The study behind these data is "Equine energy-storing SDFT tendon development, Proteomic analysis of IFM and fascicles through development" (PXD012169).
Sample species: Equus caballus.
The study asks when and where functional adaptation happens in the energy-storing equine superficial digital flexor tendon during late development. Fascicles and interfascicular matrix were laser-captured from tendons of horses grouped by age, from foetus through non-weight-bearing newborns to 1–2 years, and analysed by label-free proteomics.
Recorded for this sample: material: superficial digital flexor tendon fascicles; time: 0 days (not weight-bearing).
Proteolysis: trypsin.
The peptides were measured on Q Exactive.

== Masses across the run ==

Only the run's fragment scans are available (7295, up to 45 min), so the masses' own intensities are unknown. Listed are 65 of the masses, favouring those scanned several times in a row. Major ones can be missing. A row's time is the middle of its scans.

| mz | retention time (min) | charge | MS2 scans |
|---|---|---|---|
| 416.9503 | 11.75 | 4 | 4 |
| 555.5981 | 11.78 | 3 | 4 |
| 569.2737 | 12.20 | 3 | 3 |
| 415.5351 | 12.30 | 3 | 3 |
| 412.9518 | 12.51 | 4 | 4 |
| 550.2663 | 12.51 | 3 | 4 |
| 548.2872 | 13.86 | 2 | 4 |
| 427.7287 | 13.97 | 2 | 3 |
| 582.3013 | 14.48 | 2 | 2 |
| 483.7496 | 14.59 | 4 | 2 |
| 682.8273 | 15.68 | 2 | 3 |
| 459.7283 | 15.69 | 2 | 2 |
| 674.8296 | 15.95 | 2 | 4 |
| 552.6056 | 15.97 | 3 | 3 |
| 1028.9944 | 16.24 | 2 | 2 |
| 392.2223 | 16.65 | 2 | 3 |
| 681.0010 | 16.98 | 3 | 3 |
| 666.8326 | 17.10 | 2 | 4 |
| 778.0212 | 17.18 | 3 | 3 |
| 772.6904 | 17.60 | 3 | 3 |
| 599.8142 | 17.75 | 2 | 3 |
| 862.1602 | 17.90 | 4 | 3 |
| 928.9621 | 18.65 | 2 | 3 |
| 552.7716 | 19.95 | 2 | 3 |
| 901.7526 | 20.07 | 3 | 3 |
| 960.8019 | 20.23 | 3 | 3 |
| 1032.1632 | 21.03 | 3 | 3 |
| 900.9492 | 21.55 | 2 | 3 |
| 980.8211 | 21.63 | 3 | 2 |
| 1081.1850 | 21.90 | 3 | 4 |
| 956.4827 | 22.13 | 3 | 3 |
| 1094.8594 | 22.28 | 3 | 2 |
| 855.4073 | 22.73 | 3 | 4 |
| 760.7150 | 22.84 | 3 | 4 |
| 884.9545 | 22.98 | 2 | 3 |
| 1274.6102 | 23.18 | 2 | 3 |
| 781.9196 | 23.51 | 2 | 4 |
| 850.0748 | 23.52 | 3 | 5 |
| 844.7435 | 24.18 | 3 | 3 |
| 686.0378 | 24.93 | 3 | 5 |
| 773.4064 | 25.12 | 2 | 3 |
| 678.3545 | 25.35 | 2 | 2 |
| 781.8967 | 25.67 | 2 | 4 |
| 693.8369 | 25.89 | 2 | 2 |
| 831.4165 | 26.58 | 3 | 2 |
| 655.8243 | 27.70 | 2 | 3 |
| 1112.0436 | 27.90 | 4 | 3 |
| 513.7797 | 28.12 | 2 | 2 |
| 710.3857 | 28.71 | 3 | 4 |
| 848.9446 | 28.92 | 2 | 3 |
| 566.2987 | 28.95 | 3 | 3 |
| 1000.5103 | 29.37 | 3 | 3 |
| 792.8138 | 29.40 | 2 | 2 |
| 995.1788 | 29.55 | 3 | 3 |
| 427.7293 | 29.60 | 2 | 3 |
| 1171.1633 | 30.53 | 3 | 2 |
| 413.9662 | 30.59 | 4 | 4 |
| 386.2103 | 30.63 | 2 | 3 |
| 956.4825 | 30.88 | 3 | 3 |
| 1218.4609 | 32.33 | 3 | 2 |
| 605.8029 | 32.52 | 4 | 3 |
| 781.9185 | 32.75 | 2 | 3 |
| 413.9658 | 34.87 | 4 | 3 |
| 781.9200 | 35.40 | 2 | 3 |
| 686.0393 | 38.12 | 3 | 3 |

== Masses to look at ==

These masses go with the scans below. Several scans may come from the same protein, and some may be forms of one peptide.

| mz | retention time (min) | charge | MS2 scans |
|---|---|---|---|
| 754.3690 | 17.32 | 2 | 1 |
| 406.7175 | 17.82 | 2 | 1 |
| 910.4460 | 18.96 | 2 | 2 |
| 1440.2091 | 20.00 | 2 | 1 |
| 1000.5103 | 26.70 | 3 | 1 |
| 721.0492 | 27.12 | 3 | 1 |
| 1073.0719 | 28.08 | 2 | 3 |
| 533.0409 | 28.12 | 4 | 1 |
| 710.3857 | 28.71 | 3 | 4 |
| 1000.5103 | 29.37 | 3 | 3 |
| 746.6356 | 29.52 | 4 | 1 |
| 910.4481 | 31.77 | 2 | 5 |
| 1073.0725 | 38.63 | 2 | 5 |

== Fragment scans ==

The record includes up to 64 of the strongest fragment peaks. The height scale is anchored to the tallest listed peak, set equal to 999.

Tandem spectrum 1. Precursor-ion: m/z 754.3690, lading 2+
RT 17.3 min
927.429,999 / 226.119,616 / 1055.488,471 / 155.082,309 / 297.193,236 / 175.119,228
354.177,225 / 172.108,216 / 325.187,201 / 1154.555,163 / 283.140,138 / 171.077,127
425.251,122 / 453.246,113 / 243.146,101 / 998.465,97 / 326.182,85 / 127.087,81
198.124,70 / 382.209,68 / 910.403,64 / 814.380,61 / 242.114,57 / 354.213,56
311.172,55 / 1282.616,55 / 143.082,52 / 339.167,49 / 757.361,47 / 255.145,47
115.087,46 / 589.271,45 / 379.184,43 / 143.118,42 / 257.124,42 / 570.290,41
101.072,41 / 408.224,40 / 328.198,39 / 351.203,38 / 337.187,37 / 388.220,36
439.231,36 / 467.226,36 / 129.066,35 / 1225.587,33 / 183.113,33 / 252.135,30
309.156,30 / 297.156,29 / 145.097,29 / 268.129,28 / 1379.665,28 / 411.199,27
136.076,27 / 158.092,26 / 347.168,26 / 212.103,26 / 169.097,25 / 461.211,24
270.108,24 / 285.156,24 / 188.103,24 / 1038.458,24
Fragment annotation: 175.12 y1 +R, 347.17 y3 +GD, 461.21 y4 +N, 589.27 y6 +GA, 757.36 y8 +PA, 814.38 y9 +G, 927.43 y10 +P(ox), 998.47 y11 +A, 1055.49 y12 +G, 1154.56 y13 +V, 1225.59 y14 +A, 1282.62 y15 +G, 1379.67 y16 +P, 129.07 b2 +GA, 226.12 b3 +P, 283.14 b4 +G, 354.18 b5 +A, 453.25 b6 +V, 158.09 y1-NH3, 910.40 y10-NH3, 1038.46 y12-NH3, 101.07 a2, 198.12 a3, 255.15 a4, 326.18 a5, 425.25 a6, 127.09 internal PG-CO, 143.08 internal P(ox)G-CO, 155.08 internal PG, 169.10 internal AP, 171.08 internal P(ox)G, 242.11 internal GAP(ox), 268.13 internal P(ox)GP, 285.16 internal GAVG, 297.16 internal APGA, 325.19 internal PGAV, 339.17 internal AP(ox)GP, 382.21 internal PGAVG, 411.20 internal PAGAN, 467.23 internal P(ox)GPAGA
First choice: GAPGAVGAP(ox)GPAGANGDR
Chance of being right: 0.90
Also possible: none
Protein: Collagen type I alpha 2 chain (COL1A2, F6RTI8)

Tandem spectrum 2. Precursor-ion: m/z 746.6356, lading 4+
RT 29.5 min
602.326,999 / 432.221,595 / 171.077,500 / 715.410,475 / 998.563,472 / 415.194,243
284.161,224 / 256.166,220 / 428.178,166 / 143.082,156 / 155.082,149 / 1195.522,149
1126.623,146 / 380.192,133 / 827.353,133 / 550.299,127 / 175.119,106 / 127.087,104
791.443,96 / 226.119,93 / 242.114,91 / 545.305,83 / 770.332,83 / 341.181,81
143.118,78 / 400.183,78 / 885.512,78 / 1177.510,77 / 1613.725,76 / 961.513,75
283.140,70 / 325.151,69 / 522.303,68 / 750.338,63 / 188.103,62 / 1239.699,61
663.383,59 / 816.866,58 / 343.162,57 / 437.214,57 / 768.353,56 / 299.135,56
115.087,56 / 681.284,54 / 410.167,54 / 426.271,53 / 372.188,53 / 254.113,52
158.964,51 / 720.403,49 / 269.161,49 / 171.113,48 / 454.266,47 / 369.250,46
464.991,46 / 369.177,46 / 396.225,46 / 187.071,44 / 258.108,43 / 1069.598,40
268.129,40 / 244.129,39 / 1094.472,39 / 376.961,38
Fragment annotation: 175.12 y1 +R, 432.22 y4 +P(ox)GS, 545.31 y5 +L, 602.33 y6 +G, 715.41 y7 +L, 885.51 y9 +GI, 998.56 y10 +P(ox), 1069.60 y11 +A, 1126.62 y12 +G, 1239.70 y13 +L, 155.08 b2 +GP, 242.11 b3 +S, 299.14 b4 +G, 428.18 b5 +E, 770.33 b9, 827.35 b10 +G, 1094.47 b13 +PP(ox)G, 1195.52 b14 +T, 415.19 y4-NH3, 410.17 b5-H2O, 681.28 b8-H2O, 1177.51 b14-H2O, 1613.73 b19-H2O, 127.09 a2, 400.18 a5, 143.08 internal P(ox)G-CO, 143.12 internal GL-CO, 171.08 internal P(ox)G, 171.11 internal GL, 187.07 internal GE, 226.12 internal PQ, 258.11 internal P(ox)GS, 268.13 internal GPP(ox), 283.14 internal GPQ, 284.16 internal P(ox)GI, 325.15 internal GPP(ox)G, 341.18 internal GLP(ox)G, 343.16 internal P(ox)GTA, 369.18 internal PP(ox)GT, 380.19 internal PGPQ, 396.23 internal PQGL, 437.21 internal PGPQG, 454.27 internal P(ox)GILG, 550.30 internal PGPQGL
First choice: GPSGEP(ox)GTAGPP(ox)GTPGPQGLLGAP(ox)GILGLP(ox)GSR
Chance of being right: 0.70
Also possible: none
Protein: Collagen type I alpha 2 chain (COL1A2, F6RTI8), if the peptide is right

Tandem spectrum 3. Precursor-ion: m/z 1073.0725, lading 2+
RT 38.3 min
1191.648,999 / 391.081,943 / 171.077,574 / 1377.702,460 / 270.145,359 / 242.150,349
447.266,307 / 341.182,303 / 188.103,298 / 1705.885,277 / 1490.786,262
Fragment annotation: 1191.65 y13, 1377.70 y15 +GE, 1490.79 y16 +L, 1705.89 y19 +AGS, 341.18 b4, 171.08 internal P(ox)G, 242.15 internal GIA, 270.15 internal P(ox)GV
First choice: GLP(ox)GVAGSLGEP(ox)GPLGIAGPP(ox)GAR
Chance of being right: 0.30
Also possible: none
Protein: Collagen type I alpha 2 chain (COL1A2, F6RTI8), if the peptide is right

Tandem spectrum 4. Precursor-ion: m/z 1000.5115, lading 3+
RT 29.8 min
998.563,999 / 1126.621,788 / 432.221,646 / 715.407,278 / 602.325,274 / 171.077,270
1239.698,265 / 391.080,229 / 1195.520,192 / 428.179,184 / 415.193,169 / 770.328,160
Fragment annotation: 432.22 y4, 602.33 y6 +GL, 715.41 y7 +L, 998.56 y10 +P(ox)GI, 1126.62 y12 +GA, 1239.70 y13 +L, 428.18 b5, 770.33 b9, 1195.52 b14, 415.19 y4-NH3, 171.08 internal P(ox)G
First choice: GPSGEP(ox)GTAGPP(ox)GTP(ox)GPQGLLGAP(ox)GILGLP(ox)GSR
Chance of being right: 0.35
Also possible: none
Protein: Collagen type I alpha 2 chain (COL1A2, F6RTI8), if the peptide is right

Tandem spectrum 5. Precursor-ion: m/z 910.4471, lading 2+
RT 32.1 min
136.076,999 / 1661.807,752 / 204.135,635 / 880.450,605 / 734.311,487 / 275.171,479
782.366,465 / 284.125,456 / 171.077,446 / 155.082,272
Fragment annotation: 204.14 y2 +GK, 275.17 y3 +A, 880.45 y10, 1661.81 y19, 155.08 internal GP, 171.08 internal GP(ox), 284.13 internal GP(ox)P(ox)
First choice: TGP(ox)P(ox)GPSGISGPP(ox)GPP(ox)GAAGK
Chance of being right: 0.15
Also possible: TGPP(ox)GP(ox)SGISGPP(ox)GPP(ox)GAAGK (0.15)
Too few site-determining ions to place the modification firmly.
Protein: Collagen type I alpha 2 chain (COL1A2, F6RTI8), if the peptide is right

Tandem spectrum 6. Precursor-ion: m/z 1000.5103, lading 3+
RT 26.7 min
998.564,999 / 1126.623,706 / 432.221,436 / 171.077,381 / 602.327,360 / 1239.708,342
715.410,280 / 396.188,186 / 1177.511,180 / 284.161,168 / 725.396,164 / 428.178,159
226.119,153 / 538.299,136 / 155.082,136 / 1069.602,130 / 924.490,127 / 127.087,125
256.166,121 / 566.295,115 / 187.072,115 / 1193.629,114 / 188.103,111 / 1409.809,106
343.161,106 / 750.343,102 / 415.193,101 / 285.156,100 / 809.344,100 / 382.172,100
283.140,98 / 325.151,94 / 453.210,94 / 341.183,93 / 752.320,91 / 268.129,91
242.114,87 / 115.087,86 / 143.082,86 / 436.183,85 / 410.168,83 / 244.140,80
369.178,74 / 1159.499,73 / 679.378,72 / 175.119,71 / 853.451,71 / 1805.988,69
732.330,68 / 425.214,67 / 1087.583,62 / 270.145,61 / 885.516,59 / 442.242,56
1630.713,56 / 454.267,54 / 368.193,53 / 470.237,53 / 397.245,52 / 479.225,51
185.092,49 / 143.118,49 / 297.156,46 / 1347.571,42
Fragment annotation: 175.12 y1 +R, 432.22 y4 +P(ox)GS, 602.33 y6 +GL, 715.41 y7 +L, 885.52 y9 +GI, 998.56 y10 +P(ox), 1069.60 y11 +A, 1126.62 y12 +G, 1239.71 y13 +L, 1409.81 y15 +GL, 155.08 b2 +GP, 242.11 b3 +S, 428.18 b5 +GE, 244.14 y2-H2O, 415.19 y4-NH3, 410.17 b5-H2O, 752.32 b9-H2O, 809.34 b10-H2O, 1177.51 b14-H2O, 1347.57 b16-H2O, 1630.71 b19-NH3, 127.09 a2, 143.08 internal P(ox)G-CO, 171.08 internal P(ox)G, 185.09 internal PS, 187.07 internal GE, 226.12 internal PQ, 268.13 internal GPP(ox), 283.14 internal GPQ, 284.16 internal P(ox)GI, 325.15 internal GPP(ox)G, 341.18 internal GLP(ox)G, 343.16 internal P(ox)GTA, 369.18 internal PP(ox)GT, 396.19 internal P(ox)GPQ, 397.25 internal P(ox)GIL, 453.21 internal P(ox)GPQG, 454.27 internal P(ox)GILG, 566.30 internal P(ox)GPQGL
First choice: GPSGEP(ox)GTAGPP(ox)GTP(ox)GPQGLLGAP(ox)GILGLP(ox)GSR
Chance of being right: 0.35
Also possible: none
Protein: Collagen type I alpha 2 chain (COL1A2, F6RTI8), if the peptide is right

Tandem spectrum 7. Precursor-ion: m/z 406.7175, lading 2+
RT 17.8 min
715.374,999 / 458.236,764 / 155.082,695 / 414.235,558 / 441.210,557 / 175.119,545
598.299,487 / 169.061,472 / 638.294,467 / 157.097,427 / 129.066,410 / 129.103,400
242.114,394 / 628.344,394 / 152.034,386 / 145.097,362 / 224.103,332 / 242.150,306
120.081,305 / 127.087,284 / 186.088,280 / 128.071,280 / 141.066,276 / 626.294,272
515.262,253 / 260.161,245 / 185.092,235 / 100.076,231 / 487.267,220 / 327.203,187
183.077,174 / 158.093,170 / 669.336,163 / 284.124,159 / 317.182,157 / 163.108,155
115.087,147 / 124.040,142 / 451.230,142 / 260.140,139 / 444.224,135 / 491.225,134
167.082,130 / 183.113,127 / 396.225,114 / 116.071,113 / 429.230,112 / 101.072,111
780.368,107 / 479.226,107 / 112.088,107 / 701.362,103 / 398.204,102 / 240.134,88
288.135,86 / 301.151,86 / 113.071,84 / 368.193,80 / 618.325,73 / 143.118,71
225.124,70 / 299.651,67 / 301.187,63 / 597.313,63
Fragment annotation: 175.12 y1 +R, 458.24 y4 +PGE, 628.34 y6 +GL, 715.37 y7 +S, 185.09 b2 +PS, 242.11 b3 +G, 158.09 y1-NH3, 441.21 y4-NH3, 167.08 b2-H2O, 224.10 b3-H2O, 157.10 a2, 398.20 p-NH3++, 284.12 internal PGE, 112.09 imm. R-NH3
First choice: PSGLPGER
Chance of being right: 0.99
Also possible: none
Protein: Collagen type I alpha 2 chain (COL1A2, F6RTI8)

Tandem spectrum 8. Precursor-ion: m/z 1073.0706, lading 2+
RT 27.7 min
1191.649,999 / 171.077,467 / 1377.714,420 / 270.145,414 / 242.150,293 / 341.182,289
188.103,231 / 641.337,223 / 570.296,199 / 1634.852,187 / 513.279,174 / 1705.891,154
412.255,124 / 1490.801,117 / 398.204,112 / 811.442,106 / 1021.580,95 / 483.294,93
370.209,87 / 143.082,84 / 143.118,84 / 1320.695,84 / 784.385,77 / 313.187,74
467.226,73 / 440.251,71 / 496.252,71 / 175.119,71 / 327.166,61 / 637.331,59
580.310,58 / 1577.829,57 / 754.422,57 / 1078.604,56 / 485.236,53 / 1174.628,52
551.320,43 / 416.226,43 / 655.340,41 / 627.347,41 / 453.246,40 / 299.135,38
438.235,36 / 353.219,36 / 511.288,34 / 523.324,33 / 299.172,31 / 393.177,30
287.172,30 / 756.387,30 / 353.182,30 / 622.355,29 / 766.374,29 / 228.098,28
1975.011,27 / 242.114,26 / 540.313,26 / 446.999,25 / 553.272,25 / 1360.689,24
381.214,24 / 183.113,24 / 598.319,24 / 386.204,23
Fragment annotation: 175.12 y1 +R, 416.23 y4 +P(ox)GA, 513.28 y5 +P, 570.30 y6 +G, 641.34 y7 +A, 754.42 y8 +I, 811.44 y9 +G, 1021.58 y11 +PL, 1078.60 y12 +G, 1191.65 y13 +P(ox), 1320.70 y14 +E, 1377.71 y15 +G, 1490.80 y16 +L, 1577.83 y17 +S, 1634.85 y18 +G, 1705.89 y19 +A, 1975.01 y22 +P(ox)GV, 341.18 b4, 440.25 b5 +V, 511.29 b6 +A, 655.34 b8 +GS, 496.25 y5-NH3, 553.27 y6-NH3, 1174.63 y13-NH3, 1360.69 y15-NH3, 637.33 b8-H2O, 143.12 a2, 313.19 a4, 412.26 a5, 483.29 a6, 627.35 a8, 143.08 internal P(ox)G-CO, 171.08 internal P(ox)G, 242.11 internal P(ox)GA, 242.15 internal GIA, 270.15 internal P(ox)GV, 299.17 internal GIAG, 381.21 internal P(ox)GPL, 398.20 internal P(ox)GVAG, 438.24 internal P(ox)GPLG, 485.24 internal P(ox)GVAGS, 551.32 internal P(ox)GPLGI
First choice: GLP(ox)GVAGSLGEP(ox)GPLGIAGPP(ox)GAR
Chance of being right: 0.70
Also possible: none
Protein: Collagen type I alpha 2 chain (COL1A2, F6RTI8), if the peptide is right

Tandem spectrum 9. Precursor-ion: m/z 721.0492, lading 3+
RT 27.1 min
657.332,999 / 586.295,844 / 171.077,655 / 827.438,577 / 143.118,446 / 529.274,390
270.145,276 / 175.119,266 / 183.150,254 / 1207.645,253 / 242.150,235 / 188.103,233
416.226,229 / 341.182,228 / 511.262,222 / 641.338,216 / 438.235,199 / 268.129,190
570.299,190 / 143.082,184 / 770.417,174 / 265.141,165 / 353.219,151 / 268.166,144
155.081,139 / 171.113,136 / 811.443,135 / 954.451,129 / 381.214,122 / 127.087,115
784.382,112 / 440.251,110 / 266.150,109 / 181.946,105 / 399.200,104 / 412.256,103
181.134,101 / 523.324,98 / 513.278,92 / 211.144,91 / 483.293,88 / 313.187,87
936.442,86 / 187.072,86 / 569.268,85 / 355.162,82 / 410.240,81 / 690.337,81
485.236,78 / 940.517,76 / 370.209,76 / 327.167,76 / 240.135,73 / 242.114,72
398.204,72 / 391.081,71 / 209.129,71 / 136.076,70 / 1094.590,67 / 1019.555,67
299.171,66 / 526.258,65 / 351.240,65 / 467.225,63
Fragment annotation: 175.12 y1 +R, 416.23 y4 +P(ox)GA, 529.27 y5 +P(ox), 265.14 y5++, 586.30 y6 +G, 657.33 y7 +A, 770.42 y8 +I, 827.44 y9 +G, 940.52 y10 +L, 1094.59 y12 +GP, 1207.65 y13 +P(ox), 171.11 b2 +GL, 341.18 b4 +P(ox)G, 440.25 b5 +V, 399.20 y4-NH3, 569.27 y6-NH3, 266.15 b3-H2O, 143.12 a2, 313.19 a4, 412.26 a5, 127.09 internal GP-CO, 143.08 internal P(ox)G-CO, 155.08 internal GP, 171.08 internal P(ox)G, 183.15 internal PL-CO, 187.07 internal GE, 211.14 internal PL, 242.11 internal AGP(ox), 242.15 internal GIA, 268.13 internal P(ox)GP, 268.17 internal GPL, 270.15 internal P(ox)GV, 299.17 internal GIAG, 355.16 internal AGP(ox)P(ox), 381.21 internal P(ox)GPL, 398.20 internal P(ox)GVAG, 438.24 internal P(ox)GPLG, 485.24 internal P(ox)GVAGS
First choice: GLP(ox)GVAGSLGEP(ox)GPLGIAGP(ox)P(ox)GAR
Chance of being right: 0.70
Also possible: none
Protein: Collagen type I alpha 2 chain (COL1A2, F6RTI8), if the peptide is right

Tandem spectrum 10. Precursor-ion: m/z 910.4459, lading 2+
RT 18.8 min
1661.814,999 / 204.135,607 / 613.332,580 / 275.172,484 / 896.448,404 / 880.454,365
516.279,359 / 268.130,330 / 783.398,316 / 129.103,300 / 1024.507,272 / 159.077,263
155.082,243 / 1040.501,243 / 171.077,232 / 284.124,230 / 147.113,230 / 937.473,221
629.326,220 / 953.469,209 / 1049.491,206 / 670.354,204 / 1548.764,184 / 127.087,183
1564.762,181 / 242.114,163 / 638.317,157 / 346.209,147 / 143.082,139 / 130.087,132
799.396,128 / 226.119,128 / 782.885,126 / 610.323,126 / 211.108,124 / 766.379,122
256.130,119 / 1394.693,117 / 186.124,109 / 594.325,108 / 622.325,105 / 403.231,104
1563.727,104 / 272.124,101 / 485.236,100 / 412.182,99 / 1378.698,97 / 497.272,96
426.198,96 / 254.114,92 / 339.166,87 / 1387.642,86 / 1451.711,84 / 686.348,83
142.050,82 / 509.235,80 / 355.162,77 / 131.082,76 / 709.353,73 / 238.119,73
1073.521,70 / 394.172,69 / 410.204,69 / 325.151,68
Fragment annotation: 147.11 y1 +K, 204.14 y2 +G, 275.17 y3 +A, 346.21 y4 +A, 403.23 y5 +G, 516.28 y6 +P(ox), 629.33 y7 +P(ox), 686.35 y8 +G, 799.40 y9 +P(ox), 896.45 y10 +P, 953.47 y11 +G, 1040.50 y12 +S, 1394.69 y16, 1451.71 y17 +G, 1564.76 y18 +P(ox), 782.89 y18++, 1661.81 y19 +P, 159.08 b2 +TG, 256.13 b3 +P, 426.20 b5 +P(ox)G, 129.10 y1-H2O, 130.09 y1-NH3, 186.12 y2-H2O, 238.12 b3-H2O, 131.08 a2, 127.09 internal GP-CO, 143.08 internal AA, 155.08 internal GP, 171.08 internal P(ox)G, 211.11 internal PP(ox), 242.11 internal GPS, 268.13 internal GPP(ox), 284.12 internal P(ox)GP(ox), 325.15 internal GPP(ox)G, 355.16 internal P(ox)GPS, 412.18 internal P(ox)GPSG, 509.24 internal PP(ox)GPSG
First choice: TGPP(ox)GPSGISGPP(ox)GP(ox)P(ox)GAAGK
Chance of being right: 0.25
Also possible: TGPP(ox)GPSGISGP(ox)P(ox)GPP(ox)GAAGK (0.25); TGPP(ox)GP(ox)SGISGPP(ox)GPP(ox)GAAGK (0.20)
Too few site-determining ions to place the modification firmly.
Protein: Collagen type I alpha 2 chain (COL1A2, F6RTI8), if the peptide is right

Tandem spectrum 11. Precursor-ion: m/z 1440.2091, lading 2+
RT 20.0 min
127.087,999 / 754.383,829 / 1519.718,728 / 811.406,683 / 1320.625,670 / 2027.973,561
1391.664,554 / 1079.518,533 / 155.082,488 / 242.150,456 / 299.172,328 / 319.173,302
Fragment annotation: 319.17 y3 +GSR, 754.38 y8, 811.41 y9 +G, 1079.52 y12 +GPN, 1320.63 y15 +GPS, 1391.66 y16 +A, 1519.72 y18 +GA, 2027.97 y24, 299.17 b3 +GP(ox)K, 127.09 internal GP-CO, 155.08 internal GP, 242.15 internal P(ox)K
First choice: GP(ox)KGENGPVGPTGPVGAAGPSGPNGPP(ox)GPAGSR
Chance of being right: 0.25
Also possible: none
Protein: Collagen type I alpha 2 chain (COL1A2, F6RTI8), if the peptide is right

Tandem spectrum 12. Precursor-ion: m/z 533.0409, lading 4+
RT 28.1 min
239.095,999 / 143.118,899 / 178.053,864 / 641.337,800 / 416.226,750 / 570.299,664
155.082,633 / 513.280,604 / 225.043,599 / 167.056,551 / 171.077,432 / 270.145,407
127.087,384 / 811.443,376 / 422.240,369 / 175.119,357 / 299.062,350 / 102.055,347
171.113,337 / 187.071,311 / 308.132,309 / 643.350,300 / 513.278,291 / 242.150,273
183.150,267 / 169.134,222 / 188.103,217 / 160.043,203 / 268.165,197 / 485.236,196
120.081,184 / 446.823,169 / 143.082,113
Fragment annotation: 175.12 y1 +R, 416.23 y4 +P(ox)GA, 513.28 y5 +P, 570.30 y6 +G, 641.34 y7 +A, 811.44 y9 +GI, 171.11 b2 +GL, 422.24 b5-H2O, 143.12 a2, 242.15 internal GIA, 268.17 internal GPL, 270.15 internal P(ox)GV, 485.24 internal P(ox)GVAGS, 102.06 imm. E
First choice: GLP(ox)GVAGSLGEPGPLGIAGPP(ox)GAR
Chance of being right: 0.25
Also possible: GLPGVAGSLGEP(ox)GPLGIAGPP(ox)GAR (0.10)
Too few site-determining ions to place the modification firmly.
Protein: Collagen type I alpha 2 chain (COL1A2, F6RTI8), if the peptide is right

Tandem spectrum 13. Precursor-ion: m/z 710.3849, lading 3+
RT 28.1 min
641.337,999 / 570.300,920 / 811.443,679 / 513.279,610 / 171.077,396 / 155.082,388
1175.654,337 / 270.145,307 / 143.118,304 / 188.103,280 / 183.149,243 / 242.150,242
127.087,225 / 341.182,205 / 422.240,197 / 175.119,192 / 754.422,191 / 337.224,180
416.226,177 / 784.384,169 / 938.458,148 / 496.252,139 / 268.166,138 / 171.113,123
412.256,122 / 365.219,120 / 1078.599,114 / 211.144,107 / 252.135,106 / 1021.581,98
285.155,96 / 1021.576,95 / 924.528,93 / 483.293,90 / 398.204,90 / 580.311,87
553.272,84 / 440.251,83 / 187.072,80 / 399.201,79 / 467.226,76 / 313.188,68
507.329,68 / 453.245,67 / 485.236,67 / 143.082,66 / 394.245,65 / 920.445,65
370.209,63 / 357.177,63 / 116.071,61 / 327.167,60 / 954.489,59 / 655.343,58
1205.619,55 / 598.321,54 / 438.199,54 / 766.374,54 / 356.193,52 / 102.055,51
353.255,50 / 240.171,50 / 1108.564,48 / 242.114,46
Fragment annotation: 175.12 y1 +R, 416.23 y4 +P(ox)GA, 513.28 y5 +P, 570.30 y6 +G, 641.34 y7 +A, 754.42 y8 +I, 811.44 y9 +G, 924.53 y10 +L, 1021.58 y11 +P, 1078.60 y12 +G, 1175.65 y13 +P, 171.11 b2 +GL, 341.18 b4 +P(ox)G, 440.25 b5 +V, 655.34 b8 +AGS, 954.49 b11 +LGE, 1108.56 b13 +PG, 1205.62 b14 +P, 399.20 y4-NH3, 496.25 y5-NH3, 553.27 y6-NH3, 422.24 b5-H2O, 143.12 a2, 313.19 a4, 412.26 a5, 127.09 internal PG-CO, 143.08 internal P(ox)G-CO, 155.08 internal PG, 171.08 internal P(ox)G, 183.15 internal PL-CO, 187.07 internal GE, 211.14 internal PL, 242.11 internal P(ox)GA, 242.15 internal GIA, 252.14 internal PGP, 268.17 internal GPL, 270.15 internal P(ox)GV, 285.16 internal GVAG, 365.22 internal PGPL, 398.20 internal P(ox)GVAG, 485.24 internal P(ox)GVAGS, 102.06 imm. E
First choice: GLP(ox)GVAGSLGEPGPLGIAGPP(ox)GAR
Chance of being right: 0.70
Also possible: none
Protein: Collagen type I alpha 2 chain (COL1A2, F6RTI8), if the peptide is right

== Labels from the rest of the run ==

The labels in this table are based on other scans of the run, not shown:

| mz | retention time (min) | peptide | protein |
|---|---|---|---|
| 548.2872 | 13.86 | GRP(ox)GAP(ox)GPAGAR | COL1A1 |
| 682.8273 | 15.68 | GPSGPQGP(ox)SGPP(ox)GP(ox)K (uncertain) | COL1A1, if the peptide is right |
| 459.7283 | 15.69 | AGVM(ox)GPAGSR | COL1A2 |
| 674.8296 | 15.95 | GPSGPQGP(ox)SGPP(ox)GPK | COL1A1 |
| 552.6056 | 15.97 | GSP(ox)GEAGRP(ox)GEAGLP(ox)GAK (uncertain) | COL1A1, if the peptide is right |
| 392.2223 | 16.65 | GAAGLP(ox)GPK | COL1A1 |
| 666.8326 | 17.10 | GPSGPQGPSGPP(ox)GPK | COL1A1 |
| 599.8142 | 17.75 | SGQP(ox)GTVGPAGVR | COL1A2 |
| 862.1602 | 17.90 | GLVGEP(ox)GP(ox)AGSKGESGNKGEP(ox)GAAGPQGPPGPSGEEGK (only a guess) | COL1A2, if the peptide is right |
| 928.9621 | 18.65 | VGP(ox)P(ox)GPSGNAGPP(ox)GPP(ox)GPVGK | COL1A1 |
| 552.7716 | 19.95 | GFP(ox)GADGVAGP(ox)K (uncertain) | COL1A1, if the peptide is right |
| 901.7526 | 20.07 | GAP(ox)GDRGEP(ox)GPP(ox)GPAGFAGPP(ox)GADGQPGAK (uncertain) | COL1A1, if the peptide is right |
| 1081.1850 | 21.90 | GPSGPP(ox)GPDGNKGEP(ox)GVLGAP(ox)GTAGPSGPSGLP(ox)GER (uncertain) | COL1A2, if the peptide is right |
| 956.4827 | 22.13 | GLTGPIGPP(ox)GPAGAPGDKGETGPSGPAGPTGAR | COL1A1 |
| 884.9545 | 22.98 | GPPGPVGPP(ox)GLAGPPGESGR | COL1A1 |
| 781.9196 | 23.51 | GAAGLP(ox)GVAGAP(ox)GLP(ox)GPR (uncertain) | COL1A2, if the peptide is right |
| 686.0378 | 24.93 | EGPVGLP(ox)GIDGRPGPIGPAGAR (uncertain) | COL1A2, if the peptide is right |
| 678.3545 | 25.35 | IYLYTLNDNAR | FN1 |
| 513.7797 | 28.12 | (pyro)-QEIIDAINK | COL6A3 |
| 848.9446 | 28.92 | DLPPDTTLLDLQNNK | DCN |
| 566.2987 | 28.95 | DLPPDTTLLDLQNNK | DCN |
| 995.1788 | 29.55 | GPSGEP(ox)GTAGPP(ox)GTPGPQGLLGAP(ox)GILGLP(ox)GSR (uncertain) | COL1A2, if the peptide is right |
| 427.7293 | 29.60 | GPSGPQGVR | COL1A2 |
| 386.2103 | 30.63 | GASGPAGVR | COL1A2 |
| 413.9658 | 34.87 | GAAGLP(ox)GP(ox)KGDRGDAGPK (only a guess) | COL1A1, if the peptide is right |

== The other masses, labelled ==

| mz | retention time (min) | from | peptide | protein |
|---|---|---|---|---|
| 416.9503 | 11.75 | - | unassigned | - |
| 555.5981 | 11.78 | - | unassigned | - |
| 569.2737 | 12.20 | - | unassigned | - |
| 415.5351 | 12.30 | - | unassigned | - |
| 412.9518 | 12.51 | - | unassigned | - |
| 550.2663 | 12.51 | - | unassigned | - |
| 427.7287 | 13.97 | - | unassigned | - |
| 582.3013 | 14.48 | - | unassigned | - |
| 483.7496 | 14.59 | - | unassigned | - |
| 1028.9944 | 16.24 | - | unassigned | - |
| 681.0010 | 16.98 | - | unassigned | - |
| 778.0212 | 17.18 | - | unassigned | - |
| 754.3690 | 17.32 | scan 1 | GAPGAVGAP(ox)GPAGANGDR | COL1A2 |
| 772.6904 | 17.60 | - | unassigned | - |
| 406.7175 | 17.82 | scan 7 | PSGLPGER | COL1A2 |
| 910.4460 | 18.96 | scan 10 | TGPP(ox)GPSGISGPP(ox)GP(ox)P(ox)GAAGK (only a guess) | COL1A2, if the peptide is right |
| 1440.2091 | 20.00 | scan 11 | GP(ox)KGENGPVGPTGPVGAAGPSGPNGPP(ox)GPAGSR (only a guess) | COL1A2, if the peptide is right |
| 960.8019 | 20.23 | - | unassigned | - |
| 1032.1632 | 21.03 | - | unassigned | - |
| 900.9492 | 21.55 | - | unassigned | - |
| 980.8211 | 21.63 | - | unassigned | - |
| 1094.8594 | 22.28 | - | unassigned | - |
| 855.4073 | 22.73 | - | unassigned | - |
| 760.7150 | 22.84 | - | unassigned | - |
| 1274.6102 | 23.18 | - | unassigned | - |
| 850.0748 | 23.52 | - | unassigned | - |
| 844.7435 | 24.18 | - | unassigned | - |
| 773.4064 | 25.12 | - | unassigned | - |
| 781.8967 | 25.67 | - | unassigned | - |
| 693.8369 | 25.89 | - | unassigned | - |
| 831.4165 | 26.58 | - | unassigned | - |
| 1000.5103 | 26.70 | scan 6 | GPSGEP(ox)GTAGPP(ox)GTP(ox)GPQGLLGAP(ox)GILGLP(ox)GSR (only a guess) | COL1A2, if the peptide is right |
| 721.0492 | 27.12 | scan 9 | GLP(ox)GVAGSLGEP(ox)GPLGIAGP(ox)P(ox)GAR (uncertain) | COL1A2, if the peptide is right |
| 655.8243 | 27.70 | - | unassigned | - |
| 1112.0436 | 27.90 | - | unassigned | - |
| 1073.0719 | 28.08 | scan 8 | GLP(ox)GVAGSLGEP(ox)GPLGIAGPP(ox)GAR (uncertain) | COL1A2, if the peptide is right |
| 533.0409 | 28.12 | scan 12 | GLP(ox)GVAGSLGEPGPLGIAGPP(ox)GAR (only a guess) | COL1A2, if the peptide is right |
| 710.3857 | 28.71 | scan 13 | GLP(ox)GVAGSLGEPGPLGIAGPP(ox)GAR (uncertain) | COL1A2, if the peptide is right |
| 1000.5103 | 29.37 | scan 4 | GPSGEP(ox)GTAGPP(ox)GTP(ox)GPQGLLGAP(ox)GILGLP(ox)GSR (only a guess) | COL1A2, if the peptide is right |
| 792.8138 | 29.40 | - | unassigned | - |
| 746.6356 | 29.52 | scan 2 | GPSGEP(ox)GTAGPP(ox)GTPGPQGLLGAP(ox)GILGLP(ox)GSR (uncertain) | COL1A2, if the peptide is right |
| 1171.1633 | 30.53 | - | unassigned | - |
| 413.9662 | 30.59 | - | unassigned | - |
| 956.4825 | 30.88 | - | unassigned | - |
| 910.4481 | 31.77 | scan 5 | TGP(ox)P(ox)GPSGISGPP(ox)GPP(ox)GAAGK (only a guess) | COL1A2, if the peptide is right |
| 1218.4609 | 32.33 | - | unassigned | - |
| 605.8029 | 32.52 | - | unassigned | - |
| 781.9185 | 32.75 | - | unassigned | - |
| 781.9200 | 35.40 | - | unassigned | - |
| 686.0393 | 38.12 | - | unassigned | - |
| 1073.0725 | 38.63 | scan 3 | GLP(ox)GVAGSLGEP(ox)GPLGIAGPP(ox)GAR (only a guess) | COL1A2, if the peptide is right |

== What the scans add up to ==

- Scans 1 and 7: 2 peptides of Collagen type I alpha 2 chain (COL1A2, F6RTI8). These scans cover residues 636-643 and 674-691 of its 1364 residues. Scans 2, 3, 4, 5, 6, 8, 9, 10, 11, 12 and 13 may belong here too.